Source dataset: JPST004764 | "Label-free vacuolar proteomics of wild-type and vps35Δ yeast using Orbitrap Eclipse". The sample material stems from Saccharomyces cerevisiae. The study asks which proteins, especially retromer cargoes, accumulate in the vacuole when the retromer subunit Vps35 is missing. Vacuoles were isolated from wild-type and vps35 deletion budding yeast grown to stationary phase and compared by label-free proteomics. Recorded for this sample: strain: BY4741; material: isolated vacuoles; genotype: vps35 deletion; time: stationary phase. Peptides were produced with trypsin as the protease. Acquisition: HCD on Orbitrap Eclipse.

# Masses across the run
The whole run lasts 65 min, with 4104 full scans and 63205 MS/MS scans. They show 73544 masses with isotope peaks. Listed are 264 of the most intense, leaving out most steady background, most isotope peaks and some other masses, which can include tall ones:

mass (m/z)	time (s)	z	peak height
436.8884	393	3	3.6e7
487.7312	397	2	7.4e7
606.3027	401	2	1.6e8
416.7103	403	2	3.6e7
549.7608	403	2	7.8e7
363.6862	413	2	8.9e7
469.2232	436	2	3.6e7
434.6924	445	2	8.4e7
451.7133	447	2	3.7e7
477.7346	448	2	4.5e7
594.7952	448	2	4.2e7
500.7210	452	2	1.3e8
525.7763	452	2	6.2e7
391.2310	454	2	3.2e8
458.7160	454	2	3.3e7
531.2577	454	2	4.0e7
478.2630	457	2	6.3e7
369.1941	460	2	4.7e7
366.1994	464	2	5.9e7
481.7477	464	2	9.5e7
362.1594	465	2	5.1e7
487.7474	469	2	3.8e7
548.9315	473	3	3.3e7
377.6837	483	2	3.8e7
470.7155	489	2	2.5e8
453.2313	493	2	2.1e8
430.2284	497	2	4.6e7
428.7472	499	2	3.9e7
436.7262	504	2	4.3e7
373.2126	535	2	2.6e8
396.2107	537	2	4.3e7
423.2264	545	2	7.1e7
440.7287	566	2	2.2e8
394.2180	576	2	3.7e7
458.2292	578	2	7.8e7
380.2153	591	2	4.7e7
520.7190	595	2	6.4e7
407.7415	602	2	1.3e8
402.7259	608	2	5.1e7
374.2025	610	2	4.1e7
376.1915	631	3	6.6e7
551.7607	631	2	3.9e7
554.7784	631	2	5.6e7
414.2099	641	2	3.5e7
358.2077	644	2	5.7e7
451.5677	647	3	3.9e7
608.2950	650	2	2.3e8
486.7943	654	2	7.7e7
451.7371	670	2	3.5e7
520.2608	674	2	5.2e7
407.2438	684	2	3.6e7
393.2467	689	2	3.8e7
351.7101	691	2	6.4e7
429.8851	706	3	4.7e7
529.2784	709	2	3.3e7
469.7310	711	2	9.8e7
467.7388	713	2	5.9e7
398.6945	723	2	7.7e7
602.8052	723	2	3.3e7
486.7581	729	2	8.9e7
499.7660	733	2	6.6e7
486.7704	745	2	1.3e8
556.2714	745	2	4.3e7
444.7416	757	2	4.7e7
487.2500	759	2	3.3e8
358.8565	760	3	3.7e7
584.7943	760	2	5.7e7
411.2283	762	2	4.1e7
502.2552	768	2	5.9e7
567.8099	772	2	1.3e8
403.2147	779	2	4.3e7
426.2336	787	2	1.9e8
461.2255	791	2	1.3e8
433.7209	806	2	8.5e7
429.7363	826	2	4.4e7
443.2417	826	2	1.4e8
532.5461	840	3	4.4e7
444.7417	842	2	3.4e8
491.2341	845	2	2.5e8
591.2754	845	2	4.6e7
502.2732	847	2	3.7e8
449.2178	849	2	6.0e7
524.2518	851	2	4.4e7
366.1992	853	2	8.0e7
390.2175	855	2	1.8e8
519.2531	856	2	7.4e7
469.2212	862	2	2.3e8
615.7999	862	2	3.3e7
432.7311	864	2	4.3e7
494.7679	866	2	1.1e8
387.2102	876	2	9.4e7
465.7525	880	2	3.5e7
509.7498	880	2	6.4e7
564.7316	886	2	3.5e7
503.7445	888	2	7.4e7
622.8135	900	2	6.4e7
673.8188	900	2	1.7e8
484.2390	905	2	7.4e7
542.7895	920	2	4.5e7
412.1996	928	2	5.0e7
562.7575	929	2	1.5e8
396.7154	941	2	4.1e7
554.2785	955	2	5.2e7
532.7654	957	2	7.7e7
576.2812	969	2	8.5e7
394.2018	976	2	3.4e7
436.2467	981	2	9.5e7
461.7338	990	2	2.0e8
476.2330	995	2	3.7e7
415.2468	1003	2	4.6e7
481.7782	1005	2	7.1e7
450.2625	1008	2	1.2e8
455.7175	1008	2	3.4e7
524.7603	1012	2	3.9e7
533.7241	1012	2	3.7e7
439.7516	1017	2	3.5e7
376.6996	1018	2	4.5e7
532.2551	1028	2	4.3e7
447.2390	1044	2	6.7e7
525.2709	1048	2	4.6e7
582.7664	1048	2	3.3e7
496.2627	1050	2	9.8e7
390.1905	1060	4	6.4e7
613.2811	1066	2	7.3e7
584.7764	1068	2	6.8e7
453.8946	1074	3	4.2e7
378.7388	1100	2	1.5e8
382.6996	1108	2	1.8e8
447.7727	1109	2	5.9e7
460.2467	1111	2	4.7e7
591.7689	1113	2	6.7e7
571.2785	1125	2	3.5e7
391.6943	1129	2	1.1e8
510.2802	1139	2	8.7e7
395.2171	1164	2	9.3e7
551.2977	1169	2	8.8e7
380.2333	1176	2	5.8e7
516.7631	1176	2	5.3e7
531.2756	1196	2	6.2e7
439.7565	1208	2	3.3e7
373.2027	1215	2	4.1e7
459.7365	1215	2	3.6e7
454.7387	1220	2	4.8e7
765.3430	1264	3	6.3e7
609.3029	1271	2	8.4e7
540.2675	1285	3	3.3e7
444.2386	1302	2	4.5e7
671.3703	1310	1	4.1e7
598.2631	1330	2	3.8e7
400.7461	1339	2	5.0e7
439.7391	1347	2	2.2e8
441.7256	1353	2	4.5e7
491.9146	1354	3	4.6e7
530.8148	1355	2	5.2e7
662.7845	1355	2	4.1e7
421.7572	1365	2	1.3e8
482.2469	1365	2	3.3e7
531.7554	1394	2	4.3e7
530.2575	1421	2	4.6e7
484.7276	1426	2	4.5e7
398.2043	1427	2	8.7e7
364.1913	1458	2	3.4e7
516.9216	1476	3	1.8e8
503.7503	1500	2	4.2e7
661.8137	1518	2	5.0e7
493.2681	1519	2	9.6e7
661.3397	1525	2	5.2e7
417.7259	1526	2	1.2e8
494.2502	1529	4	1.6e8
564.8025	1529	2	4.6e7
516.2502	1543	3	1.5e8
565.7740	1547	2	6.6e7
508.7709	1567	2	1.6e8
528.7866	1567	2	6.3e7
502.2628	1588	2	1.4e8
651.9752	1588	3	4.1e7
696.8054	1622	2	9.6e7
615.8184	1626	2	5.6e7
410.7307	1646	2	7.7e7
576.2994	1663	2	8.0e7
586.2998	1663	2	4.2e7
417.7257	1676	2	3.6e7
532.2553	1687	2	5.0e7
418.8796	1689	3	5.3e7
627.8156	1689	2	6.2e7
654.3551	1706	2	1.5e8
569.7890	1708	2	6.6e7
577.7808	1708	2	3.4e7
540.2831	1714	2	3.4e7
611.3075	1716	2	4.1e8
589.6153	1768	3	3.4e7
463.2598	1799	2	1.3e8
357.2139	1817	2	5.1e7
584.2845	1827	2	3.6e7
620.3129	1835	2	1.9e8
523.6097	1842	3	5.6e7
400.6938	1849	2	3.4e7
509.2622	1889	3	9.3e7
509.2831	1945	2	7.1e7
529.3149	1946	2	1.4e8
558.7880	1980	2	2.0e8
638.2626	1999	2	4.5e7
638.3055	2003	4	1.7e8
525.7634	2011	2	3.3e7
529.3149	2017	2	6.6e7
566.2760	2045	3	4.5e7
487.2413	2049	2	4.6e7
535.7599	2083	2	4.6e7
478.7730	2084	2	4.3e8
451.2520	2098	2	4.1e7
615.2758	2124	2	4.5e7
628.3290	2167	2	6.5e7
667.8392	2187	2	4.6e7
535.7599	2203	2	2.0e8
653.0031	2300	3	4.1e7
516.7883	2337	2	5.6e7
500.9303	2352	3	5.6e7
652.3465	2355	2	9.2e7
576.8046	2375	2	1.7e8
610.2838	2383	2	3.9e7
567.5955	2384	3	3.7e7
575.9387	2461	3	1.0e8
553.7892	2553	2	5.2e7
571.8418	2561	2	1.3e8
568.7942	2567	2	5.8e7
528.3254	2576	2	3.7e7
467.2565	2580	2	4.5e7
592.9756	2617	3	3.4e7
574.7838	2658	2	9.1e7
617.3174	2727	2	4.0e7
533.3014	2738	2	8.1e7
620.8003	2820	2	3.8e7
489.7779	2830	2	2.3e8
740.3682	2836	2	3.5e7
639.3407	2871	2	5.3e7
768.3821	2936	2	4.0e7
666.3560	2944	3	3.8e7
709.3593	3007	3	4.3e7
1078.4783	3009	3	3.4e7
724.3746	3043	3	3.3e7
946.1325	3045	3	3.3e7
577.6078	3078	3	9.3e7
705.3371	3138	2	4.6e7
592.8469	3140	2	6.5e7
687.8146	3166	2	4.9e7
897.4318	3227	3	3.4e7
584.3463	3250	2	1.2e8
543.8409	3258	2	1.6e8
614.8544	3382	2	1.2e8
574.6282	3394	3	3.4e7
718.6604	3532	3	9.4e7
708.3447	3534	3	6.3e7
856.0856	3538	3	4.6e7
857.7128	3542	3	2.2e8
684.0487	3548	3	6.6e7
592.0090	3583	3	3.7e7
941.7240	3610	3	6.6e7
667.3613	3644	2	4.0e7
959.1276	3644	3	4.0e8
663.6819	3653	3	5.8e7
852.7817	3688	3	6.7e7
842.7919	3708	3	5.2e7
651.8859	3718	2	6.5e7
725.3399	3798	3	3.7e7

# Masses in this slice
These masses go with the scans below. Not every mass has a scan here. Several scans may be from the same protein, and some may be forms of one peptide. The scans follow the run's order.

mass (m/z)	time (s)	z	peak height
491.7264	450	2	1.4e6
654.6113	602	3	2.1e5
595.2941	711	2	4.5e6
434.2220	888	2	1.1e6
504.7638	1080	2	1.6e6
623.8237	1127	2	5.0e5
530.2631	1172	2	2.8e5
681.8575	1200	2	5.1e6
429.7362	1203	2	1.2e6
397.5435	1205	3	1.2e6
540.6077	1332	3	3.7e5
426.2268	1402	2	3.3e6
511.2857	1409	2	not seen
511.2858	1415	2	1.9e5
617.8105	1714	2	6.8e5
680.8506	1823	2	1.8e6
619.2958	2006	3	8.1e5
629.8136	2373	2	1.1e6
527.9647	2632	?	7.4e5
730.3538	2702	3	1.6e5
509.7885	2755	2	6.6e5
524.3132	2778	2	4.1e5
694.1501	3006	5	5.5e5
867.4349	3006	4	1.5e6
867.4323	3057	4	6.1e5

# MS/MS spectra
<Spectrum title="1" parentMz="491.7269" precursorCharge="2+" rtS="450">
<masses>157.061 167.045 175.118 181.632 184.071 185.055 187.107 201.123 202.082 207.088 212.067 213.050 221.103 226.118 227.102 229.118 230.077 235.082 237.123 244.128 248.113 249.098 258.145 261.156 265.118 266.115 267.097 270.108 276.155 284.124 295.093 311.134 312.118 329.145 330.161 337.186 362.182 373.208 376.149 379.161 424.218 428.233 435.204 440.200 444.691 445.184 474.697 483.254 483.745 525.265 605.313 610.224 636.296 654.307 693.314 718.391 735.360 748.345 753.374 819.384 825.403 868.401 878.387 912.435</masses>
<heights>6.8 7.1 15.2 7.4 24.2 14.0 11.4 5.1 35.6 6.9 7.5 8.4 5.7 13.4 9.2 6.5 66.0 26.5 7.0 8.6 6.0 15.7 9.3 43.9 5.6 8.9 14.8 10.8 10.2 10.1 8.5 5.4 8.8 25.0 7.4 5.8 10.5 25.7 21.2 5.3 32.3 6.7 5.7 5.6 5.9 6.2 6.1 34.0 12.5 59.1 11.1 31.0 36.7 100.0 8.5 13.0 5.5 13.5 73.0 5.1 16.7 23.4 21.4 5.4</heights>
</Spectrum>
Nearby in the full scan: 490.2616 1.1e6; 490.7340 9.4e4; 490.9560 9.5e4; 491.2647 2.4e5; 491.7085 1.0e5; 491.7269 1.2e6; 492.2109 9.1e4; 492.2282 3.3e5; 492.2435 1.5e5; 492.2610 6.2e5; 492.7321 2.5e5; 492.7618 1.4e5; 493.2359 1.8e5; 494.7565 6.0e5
Matched peaks:
201.123 → VE-CO internal
202.082 → a2
212.067 → b2-H2O
213.050 → b2-NH3
229.118 → VE internal
230.077 → b2
237.123 → TY-CO internal
244.128 → y2-NH3
261.156 → y2
265.118 → TY internal
311.134 → b3-H2O
312.118 → b3-NH3
329.145 → b3
379.161 → TYN internal
424.218 → y3
525.265 → y4
636.296 → y5-H2O
654.307 → y5
735.360 → y6-H2O
753.374 → y6
868.401 → y7
Candidate: NDVETYNK - secure, 99%
From: FAS1 domain-containing protein YDR262W (YDR262W, Q12331)

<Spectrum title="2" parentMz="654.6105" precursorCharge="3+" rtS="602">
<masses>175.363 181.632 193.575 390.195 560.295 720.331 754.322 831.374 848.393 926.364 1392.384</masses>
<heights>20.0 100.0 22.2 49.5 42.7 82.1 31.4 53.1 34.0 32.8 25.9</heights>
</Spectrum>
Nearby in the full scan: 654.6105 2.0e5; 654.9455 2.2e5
Matched peaks:
390.195 → y3
560.295 → y5
720.331 → y6
754.322 → b8
831.374 → y7-NH3
848.393 → y7
926.364 → b10
Candidate: SGHGNSVDDGSTQC(cam)GINEK - probable, 90%
From: Phospholipase D1 (SPO14, P36126)

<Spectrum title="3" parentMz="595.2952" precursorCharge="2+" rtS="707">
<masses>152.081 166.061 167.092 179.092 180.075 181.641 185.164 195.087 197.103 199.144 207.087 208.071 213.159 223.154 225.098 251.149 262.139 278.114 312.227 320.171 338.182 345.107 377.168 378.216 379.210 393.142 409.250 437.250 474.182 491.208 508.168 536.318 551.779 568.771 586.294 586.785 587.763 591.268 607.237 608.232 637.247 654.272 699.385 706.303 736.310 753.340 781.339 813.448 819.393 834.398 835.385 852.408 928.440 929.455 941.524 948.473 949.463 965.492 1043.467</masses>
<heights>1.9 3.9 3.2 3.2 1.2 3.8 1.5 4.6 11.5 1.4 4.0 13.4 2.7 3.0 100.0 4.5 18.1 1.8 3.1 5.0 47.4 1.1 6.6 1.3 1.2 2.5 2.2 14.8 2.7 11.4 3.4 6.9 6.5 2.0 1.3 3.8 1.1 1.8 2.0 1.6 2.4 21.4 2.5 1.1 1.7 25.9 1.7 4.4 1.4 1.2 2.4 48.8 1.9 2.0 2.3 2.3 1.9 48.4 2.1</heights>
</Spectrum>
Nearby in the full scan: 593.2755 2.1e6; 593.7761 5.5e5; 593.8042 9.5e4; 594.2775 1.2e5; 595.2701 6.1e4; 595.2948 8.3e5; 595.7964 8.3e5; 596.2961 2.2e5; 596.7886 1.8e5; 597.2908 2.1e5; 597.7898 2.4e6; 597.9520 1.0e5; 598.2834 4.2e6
Matched peaks:
185.164 → IV-CO internal
197.103 → a2
199.144 → VV internal
207.087 → b2-H2O
213.159 → IV internal
223.154 → HI-CO internal
225.098 → b2
251.149 → HI internal
262.139 → y2
278.114 → YN internal
312.227 → IVV internal
320.171 → b3-H2O
338.182 → b3
345.107 → NDD internal
377.168 → y3
393.142 → YND internal
437.250 → b4
474.182 → y4-NH3
491.208 → y4
508.168 → YNDD internal
536.318 → b5
551.779 → y9++
586.294 → precursor-H2O++
586.785 → precursor-NH3++
637.247 → y5-NH3
654.272 → y5
699.385 → b6
736.310 → y6-NH3
753.340 → y6
834.398 → y7-H2O
835.385 → y7-NH3
852.408 → y7
948.473 → y8-NH3
965.492 → y8
Candidate: SHIVVYNDDK - secure, 99%
From: FAS1 domain-containing protein YDR262W (YDR262W, Q12331)

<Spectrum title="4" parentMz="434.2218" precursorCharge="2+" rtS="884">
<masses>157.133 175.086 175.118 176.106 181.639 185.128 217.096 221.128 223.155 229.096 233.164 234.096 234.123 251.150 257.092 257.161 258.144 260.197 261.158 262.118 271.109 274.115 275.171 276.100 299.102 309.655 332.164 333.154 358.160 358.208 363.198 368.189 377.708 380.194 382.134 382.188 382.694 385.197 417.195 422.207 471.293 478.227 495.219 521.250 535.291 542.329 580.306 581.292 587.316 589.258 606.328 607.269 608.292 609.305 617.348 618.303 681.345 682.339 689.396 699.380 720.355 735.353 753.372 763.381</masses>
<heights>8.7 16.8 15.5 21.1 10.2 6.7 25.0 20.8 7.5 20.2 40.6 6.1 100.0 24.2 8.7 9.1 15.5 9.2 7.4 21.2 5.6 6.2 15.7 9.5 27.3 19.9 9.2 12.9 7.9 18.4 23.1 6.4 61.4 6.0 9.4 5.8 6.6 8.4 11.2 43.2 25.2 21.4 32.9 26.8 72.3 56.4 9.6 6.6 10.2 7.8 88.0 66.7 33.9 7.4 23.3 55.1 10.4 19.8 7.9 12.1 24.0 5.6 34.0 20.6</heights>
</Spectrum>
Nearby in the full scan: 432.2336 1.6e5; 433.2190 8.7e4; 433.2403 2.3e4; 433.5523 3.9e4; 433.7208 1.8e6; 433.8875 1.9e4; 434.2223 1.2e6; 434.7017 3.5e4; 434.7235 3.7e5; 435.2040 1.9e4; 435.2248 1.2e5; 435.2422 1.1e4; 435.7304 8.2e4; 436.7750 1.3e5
Matched peaks:
234.123 → a2
257.161 → y2-H2O
258.144 → y2-NH3
262.118 → b2
275.171 → y2
332.164 → AIM(ox) internal
333.154 → b3
358.208 → y3-CH4SO
422.207 → y3
471.293 → y4-CH4SO
535.291 → y4
542.329 → y5-CH4SO
606.328 → y5
689.396 → y6-CH4SO
Candidate: NFAIM(ox)QK - probable, 95%
From: Iron transport multicopper oxidase FET3 (FET3, P38993)

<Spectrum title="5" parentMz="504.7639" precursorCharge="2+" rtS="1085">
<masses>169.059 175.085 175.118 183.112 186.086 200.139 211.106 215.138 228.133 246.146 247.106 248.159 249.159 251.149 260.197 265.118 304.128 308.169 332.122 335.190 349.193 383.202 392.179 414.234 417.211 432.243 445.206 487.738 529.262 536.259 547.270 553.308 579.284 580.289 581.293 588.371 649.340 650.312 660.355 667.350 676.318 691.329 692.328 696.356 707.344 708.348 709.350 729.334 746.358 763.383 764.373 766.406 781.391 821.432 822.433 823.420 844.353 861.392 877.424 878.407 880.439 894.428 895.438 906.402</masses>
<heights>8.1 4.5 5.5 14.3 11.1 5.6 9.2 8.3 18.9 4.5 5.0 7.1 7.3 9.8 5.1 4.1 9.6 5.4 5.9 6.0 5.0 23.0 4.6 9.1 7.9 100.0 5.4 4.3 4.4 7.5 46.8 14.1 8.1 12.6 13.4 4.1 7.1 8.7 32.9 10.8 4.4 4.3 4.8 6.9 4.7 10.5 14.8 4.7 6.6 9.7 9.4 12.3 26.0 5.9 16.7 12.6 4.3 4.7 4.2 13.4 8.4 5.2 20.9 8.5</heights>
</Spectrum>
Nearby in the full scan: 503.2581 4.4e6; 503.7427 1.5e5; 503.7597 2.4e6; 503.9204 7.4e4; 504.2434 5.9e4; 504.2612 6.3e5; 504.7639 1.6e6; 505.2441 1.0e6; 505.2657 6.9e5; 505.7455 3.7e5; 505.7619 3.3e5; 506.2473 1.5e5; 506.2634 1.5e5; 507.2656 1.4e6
Matched peaks:
200.139 → a2
211.106 → b2-NH3
228.133 → b2
246.146 → y2
308.169 → GIH internal
383.202 → y3
553.308 → y5
667.350 → y6
746.358 → b7-NH3
763.383 → b7
764.373 → y7-NH3
781.391 → y7
878.407 → y8-NH3
895.438 → y8
Candidate: LNNNGIHIN - secure, 99%
From: Transposon Ty1-DR6 Gag polyprotein (TY1A-DR6, P0CX70) (or a close relative)

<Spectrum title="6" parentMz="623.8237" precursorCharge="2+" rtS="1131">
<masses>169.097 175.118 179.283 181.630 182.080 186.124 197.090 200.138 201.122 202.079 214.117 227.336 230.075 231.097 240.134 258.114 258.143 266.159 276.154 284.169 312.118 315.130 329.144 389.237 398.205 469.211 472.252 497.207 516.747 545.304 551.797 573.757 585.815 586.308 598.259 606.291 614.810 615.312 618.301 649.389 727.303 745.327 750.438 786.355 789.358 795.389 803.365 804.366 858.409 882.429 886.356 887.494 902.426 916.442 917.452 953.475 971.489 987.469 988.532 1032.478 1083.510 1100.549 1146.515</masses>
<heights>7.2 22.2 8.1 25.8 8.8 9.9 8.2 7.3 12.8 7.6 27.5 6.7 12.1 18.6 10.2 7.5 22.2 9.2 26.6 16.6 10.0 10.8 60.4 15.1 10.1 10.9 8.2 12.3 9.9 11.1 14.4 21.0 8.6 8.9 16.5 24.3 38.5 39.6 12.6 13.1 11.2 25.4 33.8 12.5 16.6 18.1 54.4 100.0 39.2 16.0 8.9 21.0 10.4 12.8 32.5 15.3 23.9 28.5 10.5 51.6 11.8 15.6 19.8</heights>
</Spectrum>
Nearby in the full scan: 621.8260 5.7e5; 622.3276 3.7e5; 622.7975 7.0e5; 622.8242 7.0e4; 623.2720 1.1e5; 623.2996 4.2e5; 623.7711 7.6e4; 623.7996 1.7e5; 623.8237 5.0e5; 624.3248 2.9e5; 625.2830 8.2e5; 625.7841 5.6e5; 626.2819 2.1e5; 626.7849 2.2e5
Matched peaks:
258.143 → y2-H2O
276.154 → y2
389.237 → y3
469.211 → a5
497.207 → b5
551.797 → y9++
586.308 → y10-H2O++
598.259 → b6
614.810 → precursor-H2O++
615.312 → precursor-NH3++
649.389 → y5
727.303 → b7-H2O
745.327 → b7
750.438 → y6
858.409 → b8
887.494 → y7
953.475 → b9-H2O
971.489 → b9
988.532 → y8
1083.510 → b10-NH3
1100.549 → b10
Candidate: GSNTHTFILEK - secure, 99%
From: Iron transport multicopper oxidase FET3 (FET3, P38993)

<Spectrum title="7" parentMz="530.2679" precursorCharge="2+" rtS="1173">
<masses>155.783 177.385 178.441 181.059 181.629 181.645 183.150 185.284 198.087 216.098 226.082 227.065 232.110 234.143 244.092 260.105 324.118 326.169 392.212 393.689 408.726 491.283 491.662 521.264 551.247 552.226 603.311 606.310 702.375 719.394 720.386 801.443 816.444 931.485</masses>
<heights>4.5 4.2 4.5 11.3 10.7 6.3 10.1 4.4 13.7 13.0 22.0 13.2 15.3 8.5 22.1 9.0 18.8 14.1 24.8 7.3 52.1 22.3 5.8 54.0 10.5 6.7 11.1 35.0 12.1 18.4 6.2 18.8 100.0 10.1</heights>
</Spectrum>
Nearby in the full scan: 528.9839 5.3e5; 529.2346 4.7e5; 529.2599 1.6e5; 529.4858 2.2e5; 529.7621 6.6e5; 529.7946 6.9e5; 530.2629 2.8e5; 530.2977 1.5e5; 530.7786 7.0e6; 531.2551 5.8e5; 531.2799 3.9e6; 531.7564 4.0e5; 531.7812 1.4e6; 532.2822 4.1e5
Matched peaks:
216.098 → a2
226.082 → b2-H2O
227.065 → b2-NH3
234.143 → y2
244.092 → b2
324.118 → b3-NH3
326.169 → DPL internal
392.212 → y4
408.726 → y8++
491.283 → y5
521.264 → precursor-H2O++
551.247 → b5-H2O
552.226 → b5-NH3
606.310 → y6
702.375 → y7-NH3
719.394 → y7
816.444 → y8
931.485 → y9
Candidate: QDPLDVSASK - secure, 99%
From: Transposon Ty1-DR6 Gag polyprotein (TY1A-DR6, P0CX70) (or a close relative)

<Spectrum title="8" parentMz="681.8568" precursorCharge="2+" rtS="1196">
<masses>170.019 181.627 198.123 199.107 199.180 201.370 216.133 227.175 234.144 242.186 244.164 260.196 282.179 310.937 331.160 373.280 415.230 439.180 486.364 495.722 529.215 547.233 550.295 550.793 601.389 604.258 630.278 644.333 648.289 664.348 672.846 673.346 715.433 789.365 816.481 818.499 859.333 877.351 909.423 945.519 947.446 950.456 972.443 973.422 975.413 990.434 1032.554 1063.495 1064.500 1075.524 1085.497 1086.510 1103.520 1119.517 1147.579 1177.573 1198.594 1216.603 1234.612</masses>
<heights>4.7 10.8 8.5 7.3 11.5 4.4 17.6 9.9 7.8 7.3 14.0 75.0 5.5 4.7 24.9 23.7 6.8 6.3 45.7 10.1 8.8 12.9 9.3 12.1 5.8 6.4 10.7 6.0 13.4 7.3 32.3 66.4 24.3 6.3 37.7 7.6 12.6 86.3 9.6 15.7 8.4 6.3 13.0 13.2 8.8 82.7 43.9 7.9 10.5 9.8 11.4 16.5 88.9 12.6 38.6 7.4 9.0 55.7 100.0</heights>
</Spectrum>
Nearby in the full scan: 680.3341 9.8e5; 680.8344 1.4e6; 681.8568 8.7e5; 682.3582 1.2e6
Matched peaks:
198.123 → b2-H2O
199.107 → b2-NH3
199.180 → IL-CO internal
216.133 → b2
227.175 → IL internal
242.186 → y2-H2O
260.196 → y2
331.160 → b3
373.280 → y3
439.180 → b9++
486.364 → y4
495.722 → b10++
547.233 → b5
601.389 → y5
672.846 → precursor-H2O++
673.346 → precursor-NH3++
715.433 → y7
816.481 → y8
859.333 → b9-H2O
877.351 → b9
945.519 → y9
990.434 → b10
1032.554 → y10
1075.524 → a11
1103.520 → b11
1147.579 → y11
1198.594 → b12-H2O
1216.603 → b12
1234.612 → y12
Candidate: KSDSETGGDILLK - secure, 99%
From: FAS1 domain-containing protein YDR262W (YDR262W, Q12331)

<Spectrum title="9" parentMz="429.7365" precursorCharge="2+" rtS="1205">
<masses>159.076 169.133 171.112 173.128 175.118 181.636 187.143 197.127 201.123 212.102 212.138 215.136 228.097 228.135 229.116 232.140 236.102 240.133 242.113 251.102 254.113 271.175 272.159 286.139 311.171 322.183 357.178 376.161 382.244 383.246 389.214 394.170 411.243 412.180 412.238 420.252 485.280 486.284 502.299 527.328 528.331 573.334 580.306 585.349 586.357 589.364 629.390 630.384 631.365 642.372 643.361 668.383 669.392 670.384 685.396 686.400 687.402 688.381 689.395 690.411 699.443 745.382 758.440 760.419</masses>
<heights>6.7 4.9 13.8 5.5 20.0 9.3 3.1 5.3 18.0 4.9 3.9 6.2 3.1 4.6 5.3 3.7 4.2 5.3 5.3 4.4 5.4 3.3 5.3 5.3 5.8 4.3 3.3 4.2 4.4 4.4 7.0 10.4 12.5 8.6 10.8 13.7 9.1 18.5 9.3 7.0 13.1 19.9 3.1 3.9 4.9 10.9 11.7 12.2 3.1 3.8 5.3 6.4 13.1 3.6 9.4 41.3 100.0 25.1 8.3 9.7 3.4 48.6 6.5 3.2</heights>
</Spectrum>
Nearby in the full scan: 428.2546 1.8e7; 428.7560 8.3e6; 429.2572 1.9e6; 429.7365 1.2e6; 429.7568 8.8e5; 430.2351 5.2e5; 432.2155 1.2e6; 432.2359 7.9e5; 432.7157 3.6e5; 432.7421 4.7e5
Matched peaks:
171.112 → b2
175.118 → y1
286.139 → b3
357.178 → b4
389.214 → y3
502.299 → y4
573.334 → y5
745.382 → y7
Candidate: IGDALVDR - secure, 99%
From: Phospholipase D1 (SPO14, P36126)

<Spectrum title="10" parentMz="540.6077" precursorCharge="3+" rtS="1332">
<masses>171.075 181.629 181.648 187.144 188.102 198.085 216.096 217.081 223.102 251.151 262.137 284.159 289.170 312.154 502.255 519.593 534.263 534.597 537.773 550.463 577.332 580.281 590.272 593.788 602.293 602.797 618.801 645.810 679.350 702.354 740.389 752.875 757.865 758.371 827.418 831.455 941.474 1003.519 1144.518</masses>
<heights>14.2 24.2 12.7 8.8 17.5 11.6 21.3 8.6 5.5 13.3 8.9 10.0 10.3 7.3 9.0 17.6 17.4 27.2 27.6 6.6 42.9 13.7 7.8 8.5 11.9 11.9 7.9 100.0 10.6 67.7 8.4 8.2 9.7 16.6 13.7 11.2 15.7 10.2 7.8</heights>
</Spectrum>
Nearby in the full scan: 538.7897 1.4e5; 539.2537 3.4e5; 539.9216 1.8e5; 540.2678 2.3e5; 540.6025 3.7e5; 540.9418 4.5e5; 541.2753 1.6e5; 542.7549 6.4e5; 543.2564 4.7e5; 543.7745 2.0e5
Matched peaks:
251.151 → b2
289.170 → y5++
534.597 → precursor-H2O+++
577.332 → y5
580.281 → b5
618.801 → b11-NH3++
679.350 → b6
740.389 → y6
827.418 → y7
941.474 → y8
Candidate: LHNSQVNSYPLGYK - probable, 90%
From: FAS1 domain-containing protein YDR262W (YDR262W, Q12331)

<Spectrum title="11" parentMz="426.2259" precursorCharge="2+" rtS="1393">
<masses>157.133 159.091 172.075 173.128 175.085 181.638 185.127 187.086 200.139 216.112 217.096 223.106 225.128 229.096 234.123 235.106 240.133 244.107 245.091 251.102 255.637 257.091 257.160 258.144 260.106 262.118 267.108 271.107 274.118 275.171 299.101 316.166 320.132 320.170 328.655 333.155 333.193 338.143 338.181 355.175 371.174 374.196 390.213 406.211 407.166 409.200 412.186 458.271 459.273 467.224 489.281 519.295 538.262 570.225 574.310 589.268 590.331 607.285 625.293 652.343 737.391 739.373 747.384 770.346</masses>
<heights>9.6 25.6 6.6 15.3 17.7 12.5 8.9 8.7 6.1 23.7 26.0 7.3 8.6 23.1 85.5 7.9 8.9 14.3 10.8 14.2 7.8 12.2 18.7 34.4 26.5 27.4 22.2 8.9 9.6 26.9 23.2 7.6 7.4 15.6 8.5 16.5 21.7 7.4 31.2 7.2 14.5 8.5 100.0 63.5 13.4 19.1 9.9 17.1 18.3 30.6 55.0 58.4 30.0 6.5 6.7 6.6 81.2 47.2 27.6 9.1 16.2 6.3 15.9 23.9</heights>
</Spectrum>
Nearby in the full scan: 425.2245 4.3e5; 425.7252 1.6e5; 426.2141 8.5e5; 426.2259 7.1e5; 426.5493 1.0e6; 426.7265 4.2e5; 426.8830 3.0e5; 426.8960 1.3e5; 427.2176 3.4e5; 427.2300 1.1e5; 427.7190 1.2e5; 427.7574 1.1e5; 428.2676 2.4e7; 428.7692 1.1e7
Against scan 4, this peptide measures about 15.99 Da lighter. Recurring here: that scan's b2, b3 and y2. Shifted by that mass: that scan's y3 to 406.211, y4 to 519.295, y5 to 590.331.
Matched peaks:
234.123 → a2
244.107 → b2-H2O
245.091 → b2-NH3
257.160 → y2-H2O
258.144 → y2-NH3
262.118 → b2
275.171 → y2
316.166 → AIM internal
333.155 → b3
406.211 → y3
519.295 → y4
590.331 → y5
Candidate: NFAIMQK - secure, 99%
From: Iron transport multicopper oxidase FET3 (FET3, P38993)

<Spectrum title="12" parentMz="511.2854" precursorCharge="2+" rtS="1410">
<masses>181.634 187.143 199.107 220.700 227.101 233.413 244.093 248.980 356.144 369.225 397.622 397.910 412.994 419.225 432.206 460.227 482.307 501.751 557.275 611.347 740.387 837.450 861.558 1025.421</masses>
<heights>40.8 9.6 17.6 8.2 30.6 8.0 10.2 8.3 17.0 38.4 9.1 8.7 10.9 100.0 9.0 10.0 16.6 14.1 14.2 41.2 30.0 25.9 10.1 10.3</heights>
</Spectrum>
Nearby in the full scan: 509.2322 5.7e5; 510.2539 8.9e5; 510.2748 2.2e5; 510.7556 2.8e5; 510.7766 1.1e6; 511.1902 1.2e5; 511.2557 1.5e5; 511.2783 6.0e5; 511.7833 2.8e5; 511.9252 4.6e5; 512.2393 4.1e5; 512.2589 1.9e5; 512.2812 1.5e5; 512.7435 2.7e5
Matched peaks:
199.107 → PE-CO internal
227.101 → PE internal
356.144 → PEE internal
369.225 → y3
419.225 → y7++
482.307 → y4
611.347 → y5
740.387 → y6
837.450 → y7
Candidate: LAPEEIPPR - secure, 99%
From: FAS1 domain-containing protein YDR262W (YDR262W, Q12331)

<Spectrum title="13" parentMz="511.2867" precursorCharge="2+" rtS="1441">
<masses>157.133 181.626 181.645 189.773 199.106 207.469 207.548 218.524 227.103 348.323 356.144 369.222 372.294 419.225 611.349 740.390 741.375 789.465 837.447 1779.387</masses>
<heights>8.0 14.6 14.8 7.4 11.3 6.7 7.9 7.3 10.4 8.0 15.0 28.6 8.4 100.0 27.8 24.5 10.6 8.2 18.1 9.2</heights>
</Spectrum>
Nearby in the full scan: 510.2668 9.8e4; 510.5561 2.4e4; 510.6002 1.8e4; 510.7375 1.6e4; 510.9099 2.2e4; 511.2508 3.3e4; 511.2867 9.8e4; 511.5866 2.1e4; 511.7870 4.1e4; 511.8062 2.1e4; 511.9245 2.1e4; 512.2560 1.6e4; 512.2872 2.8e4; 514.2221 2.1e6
The same precursor as scan 12. Shared peaks include scan 12's y3, y5, y6, y7 and y7++.
Matched peaks:
157.133 → a2
199.106 → PE-CO internal
227.103 → PE internal
356.144 → PEE internal
369.222 → y3
419.225 → y7++
611.349 → y5
740.390 → y6
837.447 → y7
Candidate: LAPEEIPPR - secure, 99%
From: FAS1 domain-containing protein YDR262W (YDR262W, Q12331)

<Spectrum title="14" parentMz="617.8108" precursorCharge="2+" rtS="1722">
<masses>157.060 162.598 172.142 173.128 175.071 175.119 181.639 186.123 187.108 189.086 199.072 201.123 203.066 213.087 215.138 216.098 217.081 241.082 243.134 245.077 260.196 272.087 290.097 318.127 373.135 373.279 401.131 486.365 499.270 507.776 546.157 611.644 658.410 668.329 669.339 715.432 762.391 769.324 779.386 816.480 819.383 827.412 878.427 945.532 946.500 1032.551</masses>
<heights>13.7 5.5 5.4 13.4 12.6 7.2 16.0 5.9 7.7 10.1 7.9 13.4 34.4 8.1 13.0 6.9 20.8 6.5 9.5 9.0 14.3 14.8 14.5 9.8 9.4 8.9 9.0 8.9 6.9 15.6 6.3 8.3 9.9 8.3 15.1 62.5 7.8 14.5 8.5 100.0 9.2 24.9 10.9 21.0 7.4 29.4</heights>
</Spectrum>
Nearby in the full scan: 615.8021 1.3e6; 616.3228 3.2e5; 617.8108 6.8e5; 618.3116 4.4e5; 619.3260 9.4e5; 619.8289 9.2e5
Relative to scan 8, this peptide measures about 128.09 Da lighter. Recurring here: scan 8's y2, y3, y4, y7, y8 and y10. Shifted by that mass: scan 8's b3 to 203.066 (b2 here).
Matched peaks:
175.071 → a2
189.086 → SE-CO internal
199.072 → SE-H2O internal
203.066 → b2
216.098 → TGG internal
217.081 → SE internal
260.196 → y2
272.087 → b3-H2O
290.097 → b3
318.127 → SET internal
373.279 → y3
401.131 → b4-H2O
486.365 → y4
507.776 → y10-H2O++
658.410 → y6
715.432 → y7
816.480 → y8
1032.551 → y10
Candidate: SDSETGGDILLK - secure, 99%
From: FAS1 domain-containing protein YDR262W (YDR262W, Q12331)

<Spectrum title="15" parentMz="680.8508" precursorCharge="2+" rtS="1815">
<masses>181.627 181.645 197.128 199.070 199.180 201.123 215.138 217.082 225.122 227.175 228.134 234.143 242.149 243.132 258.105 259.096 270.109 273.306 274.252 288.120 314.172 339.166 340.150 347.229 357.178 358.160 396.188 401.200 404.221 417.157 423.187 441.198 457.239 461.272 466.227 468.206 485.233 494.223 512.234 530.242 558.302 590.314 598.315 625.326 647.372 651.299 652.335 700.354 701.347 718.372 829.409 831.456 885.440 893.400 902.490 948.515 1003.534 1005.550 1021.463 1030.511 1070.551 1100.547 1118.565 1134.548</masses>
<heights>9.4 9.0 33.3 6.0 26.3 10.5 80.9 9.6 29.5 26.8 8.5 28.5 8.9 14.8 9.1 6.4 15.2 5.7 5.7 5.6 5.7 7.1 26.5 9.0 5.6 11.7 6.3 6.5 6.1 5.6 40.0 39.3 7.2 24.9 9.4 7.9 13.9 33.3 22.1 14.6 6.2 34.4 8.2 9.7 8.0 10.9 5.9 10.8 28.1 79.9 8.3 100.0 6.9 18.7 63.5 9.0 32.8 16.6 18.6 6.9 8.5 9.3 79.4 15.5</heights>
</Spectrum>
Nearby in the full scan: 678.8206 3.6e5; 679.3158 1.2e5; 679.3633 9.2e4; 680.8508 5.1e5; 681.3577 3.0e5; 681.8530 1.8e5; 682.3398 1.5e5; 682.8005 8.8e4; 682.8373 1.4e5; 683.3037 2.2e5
Matched peaks:
199.070 → DT-H2O internal
201.123 → IS internal
215.138 → a2
217.082 → DT internal
225.122 → b2-H2O
228.134 → NI internal
234.143 → y2
242.149 → IQ internal
243.132 → b2
258.105 → QE internal
270.109 → DTA-H2O internal
288.120 → DTA internal
339.166 → ENI-H2O internal
340.150 → b3-H2O
347.229 → y3
357.178 → ENI internal
358.160 → b3
401.200 → LDTA internal
441.198 → b4-H2O
461.272 → y4
485.233 → IQEN internal
512.234 → b5-H2O
530.242 → b5
590.314 → y5
625.326 → b6-H2O
700.354 → y6-H2O
701.347 → y6-NH3
718.372 → y6
831.456 → y7
902.490 → y8
1003.534 → y9
1100.547 → y10-H2O
1118.565 → y10
Candidate: ELDTAIQENISK - secure, 99%
From: FAS1 domain-containing protein YDR262W (YDR262W, Q12331)

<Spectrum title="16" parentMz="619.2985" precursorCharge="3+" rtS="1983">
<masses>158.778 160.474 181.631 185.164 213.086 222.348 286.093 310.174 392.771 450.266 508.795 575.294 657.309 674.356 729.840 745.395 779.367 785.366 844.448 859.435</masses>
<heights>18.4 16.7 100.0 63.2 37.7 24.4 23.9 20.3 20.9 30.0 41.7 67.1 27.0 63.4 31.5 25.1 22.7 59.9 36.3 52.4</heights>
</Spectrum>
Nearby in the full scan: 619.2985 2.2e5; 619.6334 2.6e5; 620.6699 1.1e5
Matched peaks:
185.164 → a2
213.086 → PD internal
575.294 → y4
657.309 → b5
674.356 → y5
745.395 → y6
785.366 → b6
859.435 → y7
Candidate: LVFHC(cam)QPDNAVQNWK - probable, 90%
From: Phospholipase D1 (SPO14, P36126)

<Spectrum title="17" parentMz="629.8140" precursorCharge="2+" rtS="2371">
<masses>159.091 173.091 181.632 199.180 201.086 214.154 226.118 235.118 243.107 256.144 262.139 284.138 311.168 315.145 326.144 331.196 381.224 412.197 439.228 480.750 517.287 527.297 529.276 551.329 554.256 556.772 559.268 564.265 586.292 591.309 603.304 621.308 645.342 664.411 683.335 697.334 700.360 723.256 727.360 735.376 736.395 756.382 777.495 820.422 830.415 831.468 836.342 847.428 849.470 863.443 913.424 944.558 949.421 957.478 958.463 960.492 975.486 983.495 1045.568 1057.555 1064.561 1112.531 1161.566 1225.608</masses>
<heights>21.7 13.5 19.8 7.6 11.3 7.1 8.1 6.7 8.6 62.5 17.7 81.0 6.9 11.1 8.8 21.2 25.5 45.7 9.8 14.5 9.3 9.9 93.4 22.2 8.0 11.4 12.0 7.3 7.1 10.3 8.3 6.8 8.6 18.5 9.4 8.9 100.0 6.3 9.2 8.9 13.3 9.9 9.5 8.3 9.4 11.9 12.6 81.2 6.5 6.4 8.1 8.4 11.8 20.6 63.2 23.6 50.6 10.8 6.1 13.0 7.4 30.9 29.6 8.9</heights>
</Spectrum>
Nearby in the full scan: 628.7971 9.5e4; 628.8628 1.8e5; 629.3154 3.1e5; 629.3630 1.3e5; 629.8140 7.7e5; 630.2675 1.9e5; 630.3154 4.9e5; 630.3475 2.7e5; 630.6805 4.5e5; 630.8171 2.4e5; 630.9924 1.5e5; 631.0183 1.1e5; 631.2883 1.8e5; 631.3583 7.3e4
Matched peaks:
159.091 → imm W
256.144 → a2
262.139 → y2
284.138 → b2
315.145 → WQ internal
326.144 → PNN internal
412.197 → b3
439.228 → PNNI internal
554.256 → PNNID internal
559.268 → b4
603.304 → y5
683.335 → y6-NH3
700.360 → y6
847.428 → y7
957.478 → y8-H2O
958.463 → y8-NH3
975.486 → y8
1161.566 → y9
Candidate: PWQFPNNIDK - secure, 99%
From: FAS1 domain-containing protein YDR262W (YDR262W, Q12331)

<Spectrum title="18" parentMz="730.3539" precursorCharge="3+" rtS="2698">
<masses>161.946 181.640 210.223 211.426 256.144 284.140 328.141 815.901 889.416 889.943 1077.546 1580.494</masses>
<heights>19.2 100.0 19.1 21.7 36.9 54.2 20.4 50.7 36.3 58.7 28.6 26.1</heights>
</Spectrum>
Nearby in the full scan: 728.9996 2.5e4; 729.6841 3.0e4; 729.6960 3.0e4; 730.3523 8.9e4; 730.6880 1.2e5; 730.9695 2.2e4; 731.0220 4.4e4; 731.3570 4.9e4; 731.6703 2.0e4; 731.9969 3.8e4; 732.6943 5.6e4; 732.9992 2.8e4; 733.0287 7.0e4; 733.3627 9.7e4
Matched peaks:
256.144 → a2
284.140 → b2
815.901 → y15++
889.416 → y16++
1077.546 → y10
Candidate: PWQFPNNIDKLESDGATEK - uncertain, 60%
From: FAS1 domain-containing protein YDR262W (YDR262W, Q12331), if the peptide is right

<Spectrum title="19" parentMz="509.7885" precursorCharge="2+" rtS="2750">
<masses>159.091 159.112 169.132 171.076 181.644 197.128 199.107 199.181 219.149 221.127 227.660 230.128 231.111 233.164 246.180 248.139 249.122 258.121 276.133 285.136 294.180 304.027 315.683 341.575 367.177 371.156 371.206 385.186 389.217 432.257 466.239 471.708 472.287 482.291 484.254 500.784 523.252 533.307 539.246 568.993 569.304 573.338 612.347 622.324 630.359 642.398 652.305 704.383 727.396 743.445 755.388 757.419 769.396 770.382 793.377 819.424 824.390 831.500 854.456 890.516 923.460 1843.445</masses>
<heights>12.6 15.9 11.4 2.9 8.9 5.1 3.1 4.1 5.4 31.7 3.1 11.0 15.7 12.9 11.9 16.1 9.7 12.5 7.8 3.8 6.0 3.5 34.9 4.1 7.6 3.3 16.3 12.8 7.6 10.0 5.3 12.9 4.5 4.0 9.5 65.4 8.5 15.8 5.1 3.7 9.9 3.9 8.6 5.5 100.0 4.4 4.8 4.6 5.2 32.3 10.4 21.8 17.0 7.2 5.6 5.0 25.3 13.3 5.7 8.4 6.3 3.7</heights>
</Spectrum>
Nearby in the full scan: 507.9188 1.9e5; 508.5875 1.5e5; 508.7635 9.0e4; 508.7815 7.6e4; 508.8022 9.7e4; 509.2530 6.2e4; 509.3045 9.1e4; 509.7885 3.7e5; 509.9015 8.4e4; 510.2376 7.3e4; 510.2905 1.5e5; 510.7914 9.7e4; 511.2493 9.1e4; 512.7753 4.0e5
Matched peaks:
159.091 → imm W
199.107 → PT internal
246.180 → y2
248.139 → a2
258.121 → b2-H2O
276.133 → b2
315.683 → y5++
367.177 → PTW-H2O internal
371.206 → b3-H2O
385.186 → PTW internal
389.217 → b3
432.257 → y3
484.254 → PTWV internal
500.784 → precursor-H2O++
533.307 → y4
569.304 → b5-H2O
612.347 → y5-H2O
630.359 → y5
743.445 → y6
755.388 → b6-H2O
854.456 → b7-H2O
890.516 → y7
Candidate: QFLPTWVK - secure, 99%
From: Transposon Ty1-DR6 Gag polyprotein (TY1A-DR6, P0CX70) (or a close relative)

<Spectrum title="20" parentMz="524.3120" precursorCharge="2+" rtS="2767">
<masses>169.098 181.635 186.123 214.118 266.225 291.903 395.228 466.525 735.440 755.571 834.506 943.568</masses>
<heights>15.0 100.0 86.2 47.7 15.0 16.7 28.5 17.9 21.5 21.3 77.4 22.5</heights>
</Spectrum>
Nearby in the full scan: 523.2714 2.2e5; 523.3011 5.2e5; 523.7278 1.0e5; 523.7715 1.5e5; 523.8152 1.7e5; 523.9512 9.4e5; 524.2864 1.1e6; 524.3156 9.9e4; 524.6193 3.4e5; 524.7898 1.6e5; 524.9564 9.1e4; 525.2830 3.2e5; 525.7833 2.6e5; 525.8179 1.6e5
Matched peaks:
186.123 → a2
214.118 → b2
395.228 → y3
735.440 → y6
834.506 → y7
Candidate: NVVNLITFK - probable, 90%
From: FAS1 domain-containing protein YDR262W (YDR262W, Q12331)

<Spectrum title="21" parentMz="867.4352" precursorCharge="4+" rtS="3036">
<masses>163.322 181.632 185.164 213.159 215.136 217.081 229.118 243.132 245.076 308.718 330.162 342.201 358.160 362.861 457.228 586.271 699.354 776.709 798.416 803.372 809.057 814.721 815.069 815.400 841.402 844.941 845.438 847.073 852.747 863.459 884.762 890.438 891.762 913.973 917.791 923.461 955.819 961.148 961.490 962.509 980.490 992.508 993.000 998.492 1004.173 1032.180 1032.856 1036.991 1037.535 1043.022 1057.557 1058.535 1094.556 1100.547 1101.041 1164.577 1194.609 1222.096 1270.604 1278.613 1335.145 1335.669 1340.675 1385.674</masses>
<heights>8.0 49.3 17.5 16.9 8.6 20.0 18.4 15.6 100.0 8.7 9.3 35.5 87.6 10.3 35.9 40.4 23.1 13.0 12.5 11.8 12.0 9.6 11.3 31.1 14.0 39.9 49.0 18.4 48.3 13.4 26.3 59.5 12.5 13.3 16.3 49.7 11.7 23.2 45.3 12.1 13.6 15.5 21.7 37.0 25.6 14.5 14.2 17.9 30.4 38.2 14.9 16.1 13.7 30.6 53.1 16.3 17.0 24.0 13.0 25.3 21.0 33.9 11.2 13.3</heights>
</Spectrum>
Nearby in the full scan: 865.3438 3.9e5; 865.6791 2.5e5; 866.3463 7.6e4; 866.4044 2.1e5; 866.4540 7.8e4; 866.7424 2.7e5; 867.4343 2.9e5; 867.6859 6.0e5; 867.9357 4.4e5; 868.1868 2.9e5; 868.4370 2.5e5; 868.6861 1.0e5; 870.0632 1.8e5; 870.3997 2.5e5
Matched peaks:
185.164 → IV-CO internal
213.159 → IV internal
217.081 → a2
229.118 → VE internal
243.132 → EI internal
245.076 → b2
330.162 → a3
342.201 → EIV internal
358.160 → b3
457.228 → b4
586.271 → b5
699.354 → b6
776.709 → y20+++
798.416 → b7
814.721 → y21+++
844.941 → y14++
845.438 → y14++ isotope
852.747 → y22+++
863.459 → y7
890.438 → y23+++
923.461 → y24+++
961.148 → y25+++
961.490 → y25+++ isotope
992.508 → y17++
1004.173 → y26+++
1043.022 → y18++
1057.557 → y9
1100.547 → y19++
1101.041 → y19++ isotope
1164.577 → y20++
1194.609 → y10
1278.613 → y22++
1335.145 → y23++
Candidate: DEIVEIVLNNQDTGTHPFHLHGHAFQTIQR - secure, 99%
From: Iron transport multicopper oxidase FET3 (FET3, P38993)

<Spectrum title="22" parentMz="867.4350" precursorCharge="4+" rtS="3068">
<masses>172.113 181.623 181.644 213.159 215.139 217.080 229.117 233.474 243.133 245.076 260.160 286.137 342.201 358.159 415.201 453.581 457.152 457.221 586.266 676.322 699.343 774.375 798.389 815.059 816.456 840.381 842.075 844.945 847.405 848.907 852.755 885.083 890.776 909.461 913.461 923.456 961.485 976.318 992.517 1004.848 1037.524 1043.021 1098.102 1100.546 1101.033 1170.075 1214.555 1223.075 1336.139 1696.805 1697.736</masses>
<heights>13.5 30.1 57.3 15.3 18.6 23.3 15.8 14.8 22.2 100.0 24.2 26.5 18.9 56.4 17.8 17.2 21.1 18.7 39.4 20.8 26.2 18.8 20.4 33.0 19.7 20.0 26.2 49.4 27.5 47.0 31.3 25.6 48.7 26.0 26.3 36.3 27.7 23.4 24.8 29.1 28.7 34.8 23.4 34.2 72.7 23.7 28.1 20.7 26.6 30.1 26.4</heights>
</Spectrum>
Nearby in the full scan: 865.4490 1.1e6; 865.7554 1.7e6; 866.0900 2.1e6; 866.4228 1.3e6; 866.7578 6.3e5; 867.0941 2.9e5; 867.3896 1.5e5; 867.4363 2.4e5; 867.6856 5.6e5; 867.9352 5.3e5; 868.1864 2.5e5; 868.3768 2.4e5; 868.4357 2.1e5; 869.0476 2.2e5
The same precursor as scan 21. Shared peaks include that scan's b5, b6, y14++, y17++, y18++, y19++, y22+++ and y24+++.
Matched peaks:
217.080 → a2
245.076 → b2
342.201 → EIV internal
358.159 → b3
457.221 → b4
586.266 → b5
699.343 → b6
844.945 → y14++
852.755 → y22+++
913.461 → y15++
923.456 → y24+++
992.517 → y17++
1043.021 → y18++
1100.546 → y19++
Candidate: DEIVEIVLNNQDTGTHPFHLHGHAFQTIQR - probable, 90%
From: Iron transport multicopper oxidase FET3 (FET3, P38993)

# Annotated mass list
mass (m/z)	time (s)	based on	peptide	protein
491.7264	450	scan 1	NDVETYNK	YDR262W
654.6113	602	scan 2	SGHGNSVDDGSTQC(cam)GINEK	SPO14
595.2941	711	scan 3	SHIVVYNDDK	YDR262W
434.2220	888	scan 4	NFAIM(ox)QK	FET3
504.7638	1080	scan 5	LNNNGIHIN	TY1A-DR6 (or a close relative)
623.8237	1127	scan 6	GSNTHTFILEK	FET3
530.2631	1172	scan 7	QDPLDVSASK	TY1A-DR6 (or a close relative)
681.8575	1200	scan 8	KSDSETGGDILLK	YDR262W
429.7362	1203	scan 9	IGDALVDR	SPO14
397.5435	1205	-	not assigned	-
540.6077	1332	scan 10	LHNSQVNSYPLGYK	YDR262W
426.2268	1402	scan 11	NFAIMQK	FET3
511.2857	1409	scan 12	LAPEEIPPR	YDR262W
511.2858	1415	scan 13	LAPEEIPPR	YDR262W
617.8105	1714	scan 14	SDSETGGDILLK	YDR262W
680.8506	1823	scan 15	ELDTAIQENISK	YDR262W
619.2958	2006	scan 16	LVFHC(cam)QPDNAVQNWK	SPO14
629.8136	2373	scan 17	PWQFPNNIDK	YDR262W
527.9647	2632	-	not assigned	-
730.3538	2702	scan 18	PWQFPNNIDKLESDGATEK (uncertain)	YDR262W, if the peptide is right
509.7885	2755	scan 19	QFLPTWVK	TY1A-DR6 (or a close relative)
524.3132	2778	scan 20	NVVNLITFK	YDR262W
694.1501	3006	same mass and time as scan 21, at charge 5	DEIVEIVLNNQDTGTHPFHLHGHAFQTIQR	FET3
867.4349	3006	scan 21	DEIVEIVLNNQDTGTHPFHLHGHAFQTIQR	FET3
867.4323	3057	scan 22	DEIVEIVLNNQDTGTHPFHLHGHAFQTIQR	FET3

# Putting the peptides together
- Scans 1, 3, 8, 10, 12, 13, 14, 15, 17 and 20: 9 peptides of FAS1 domain-containing protein YDR262W (YDR262W, Q12331). These scans cover residues 28-36, 46-68, 122-129, 154-163, 173-184, 188-197 and 220-232 of its 272 residues. Scan 18 may belong here too.
- Scans 2, 9 and 16: 3 peptides of Phospholipase D1 (SPO14, P36126). These scans cover residues 996-1003, 1234-1252 and 1555-1569 of its 1683 residues.
- Scans 4, 6, 11, 21 and 22: 3 peptides of Iron transport multicopper oxidase FET3 (FET3, P38993). These scans cover residues 270-276 and 387-427 of its 636 residues.
- Scans 5, 7 and 19: 3 peptides of Transposon Ty1-DR6 Gag polyprotein (TY1A-DR6, P0CX70). These scans cover residues 30-39, 231-238 and 297-305 of its 440 residues. Each could also come from a close relative.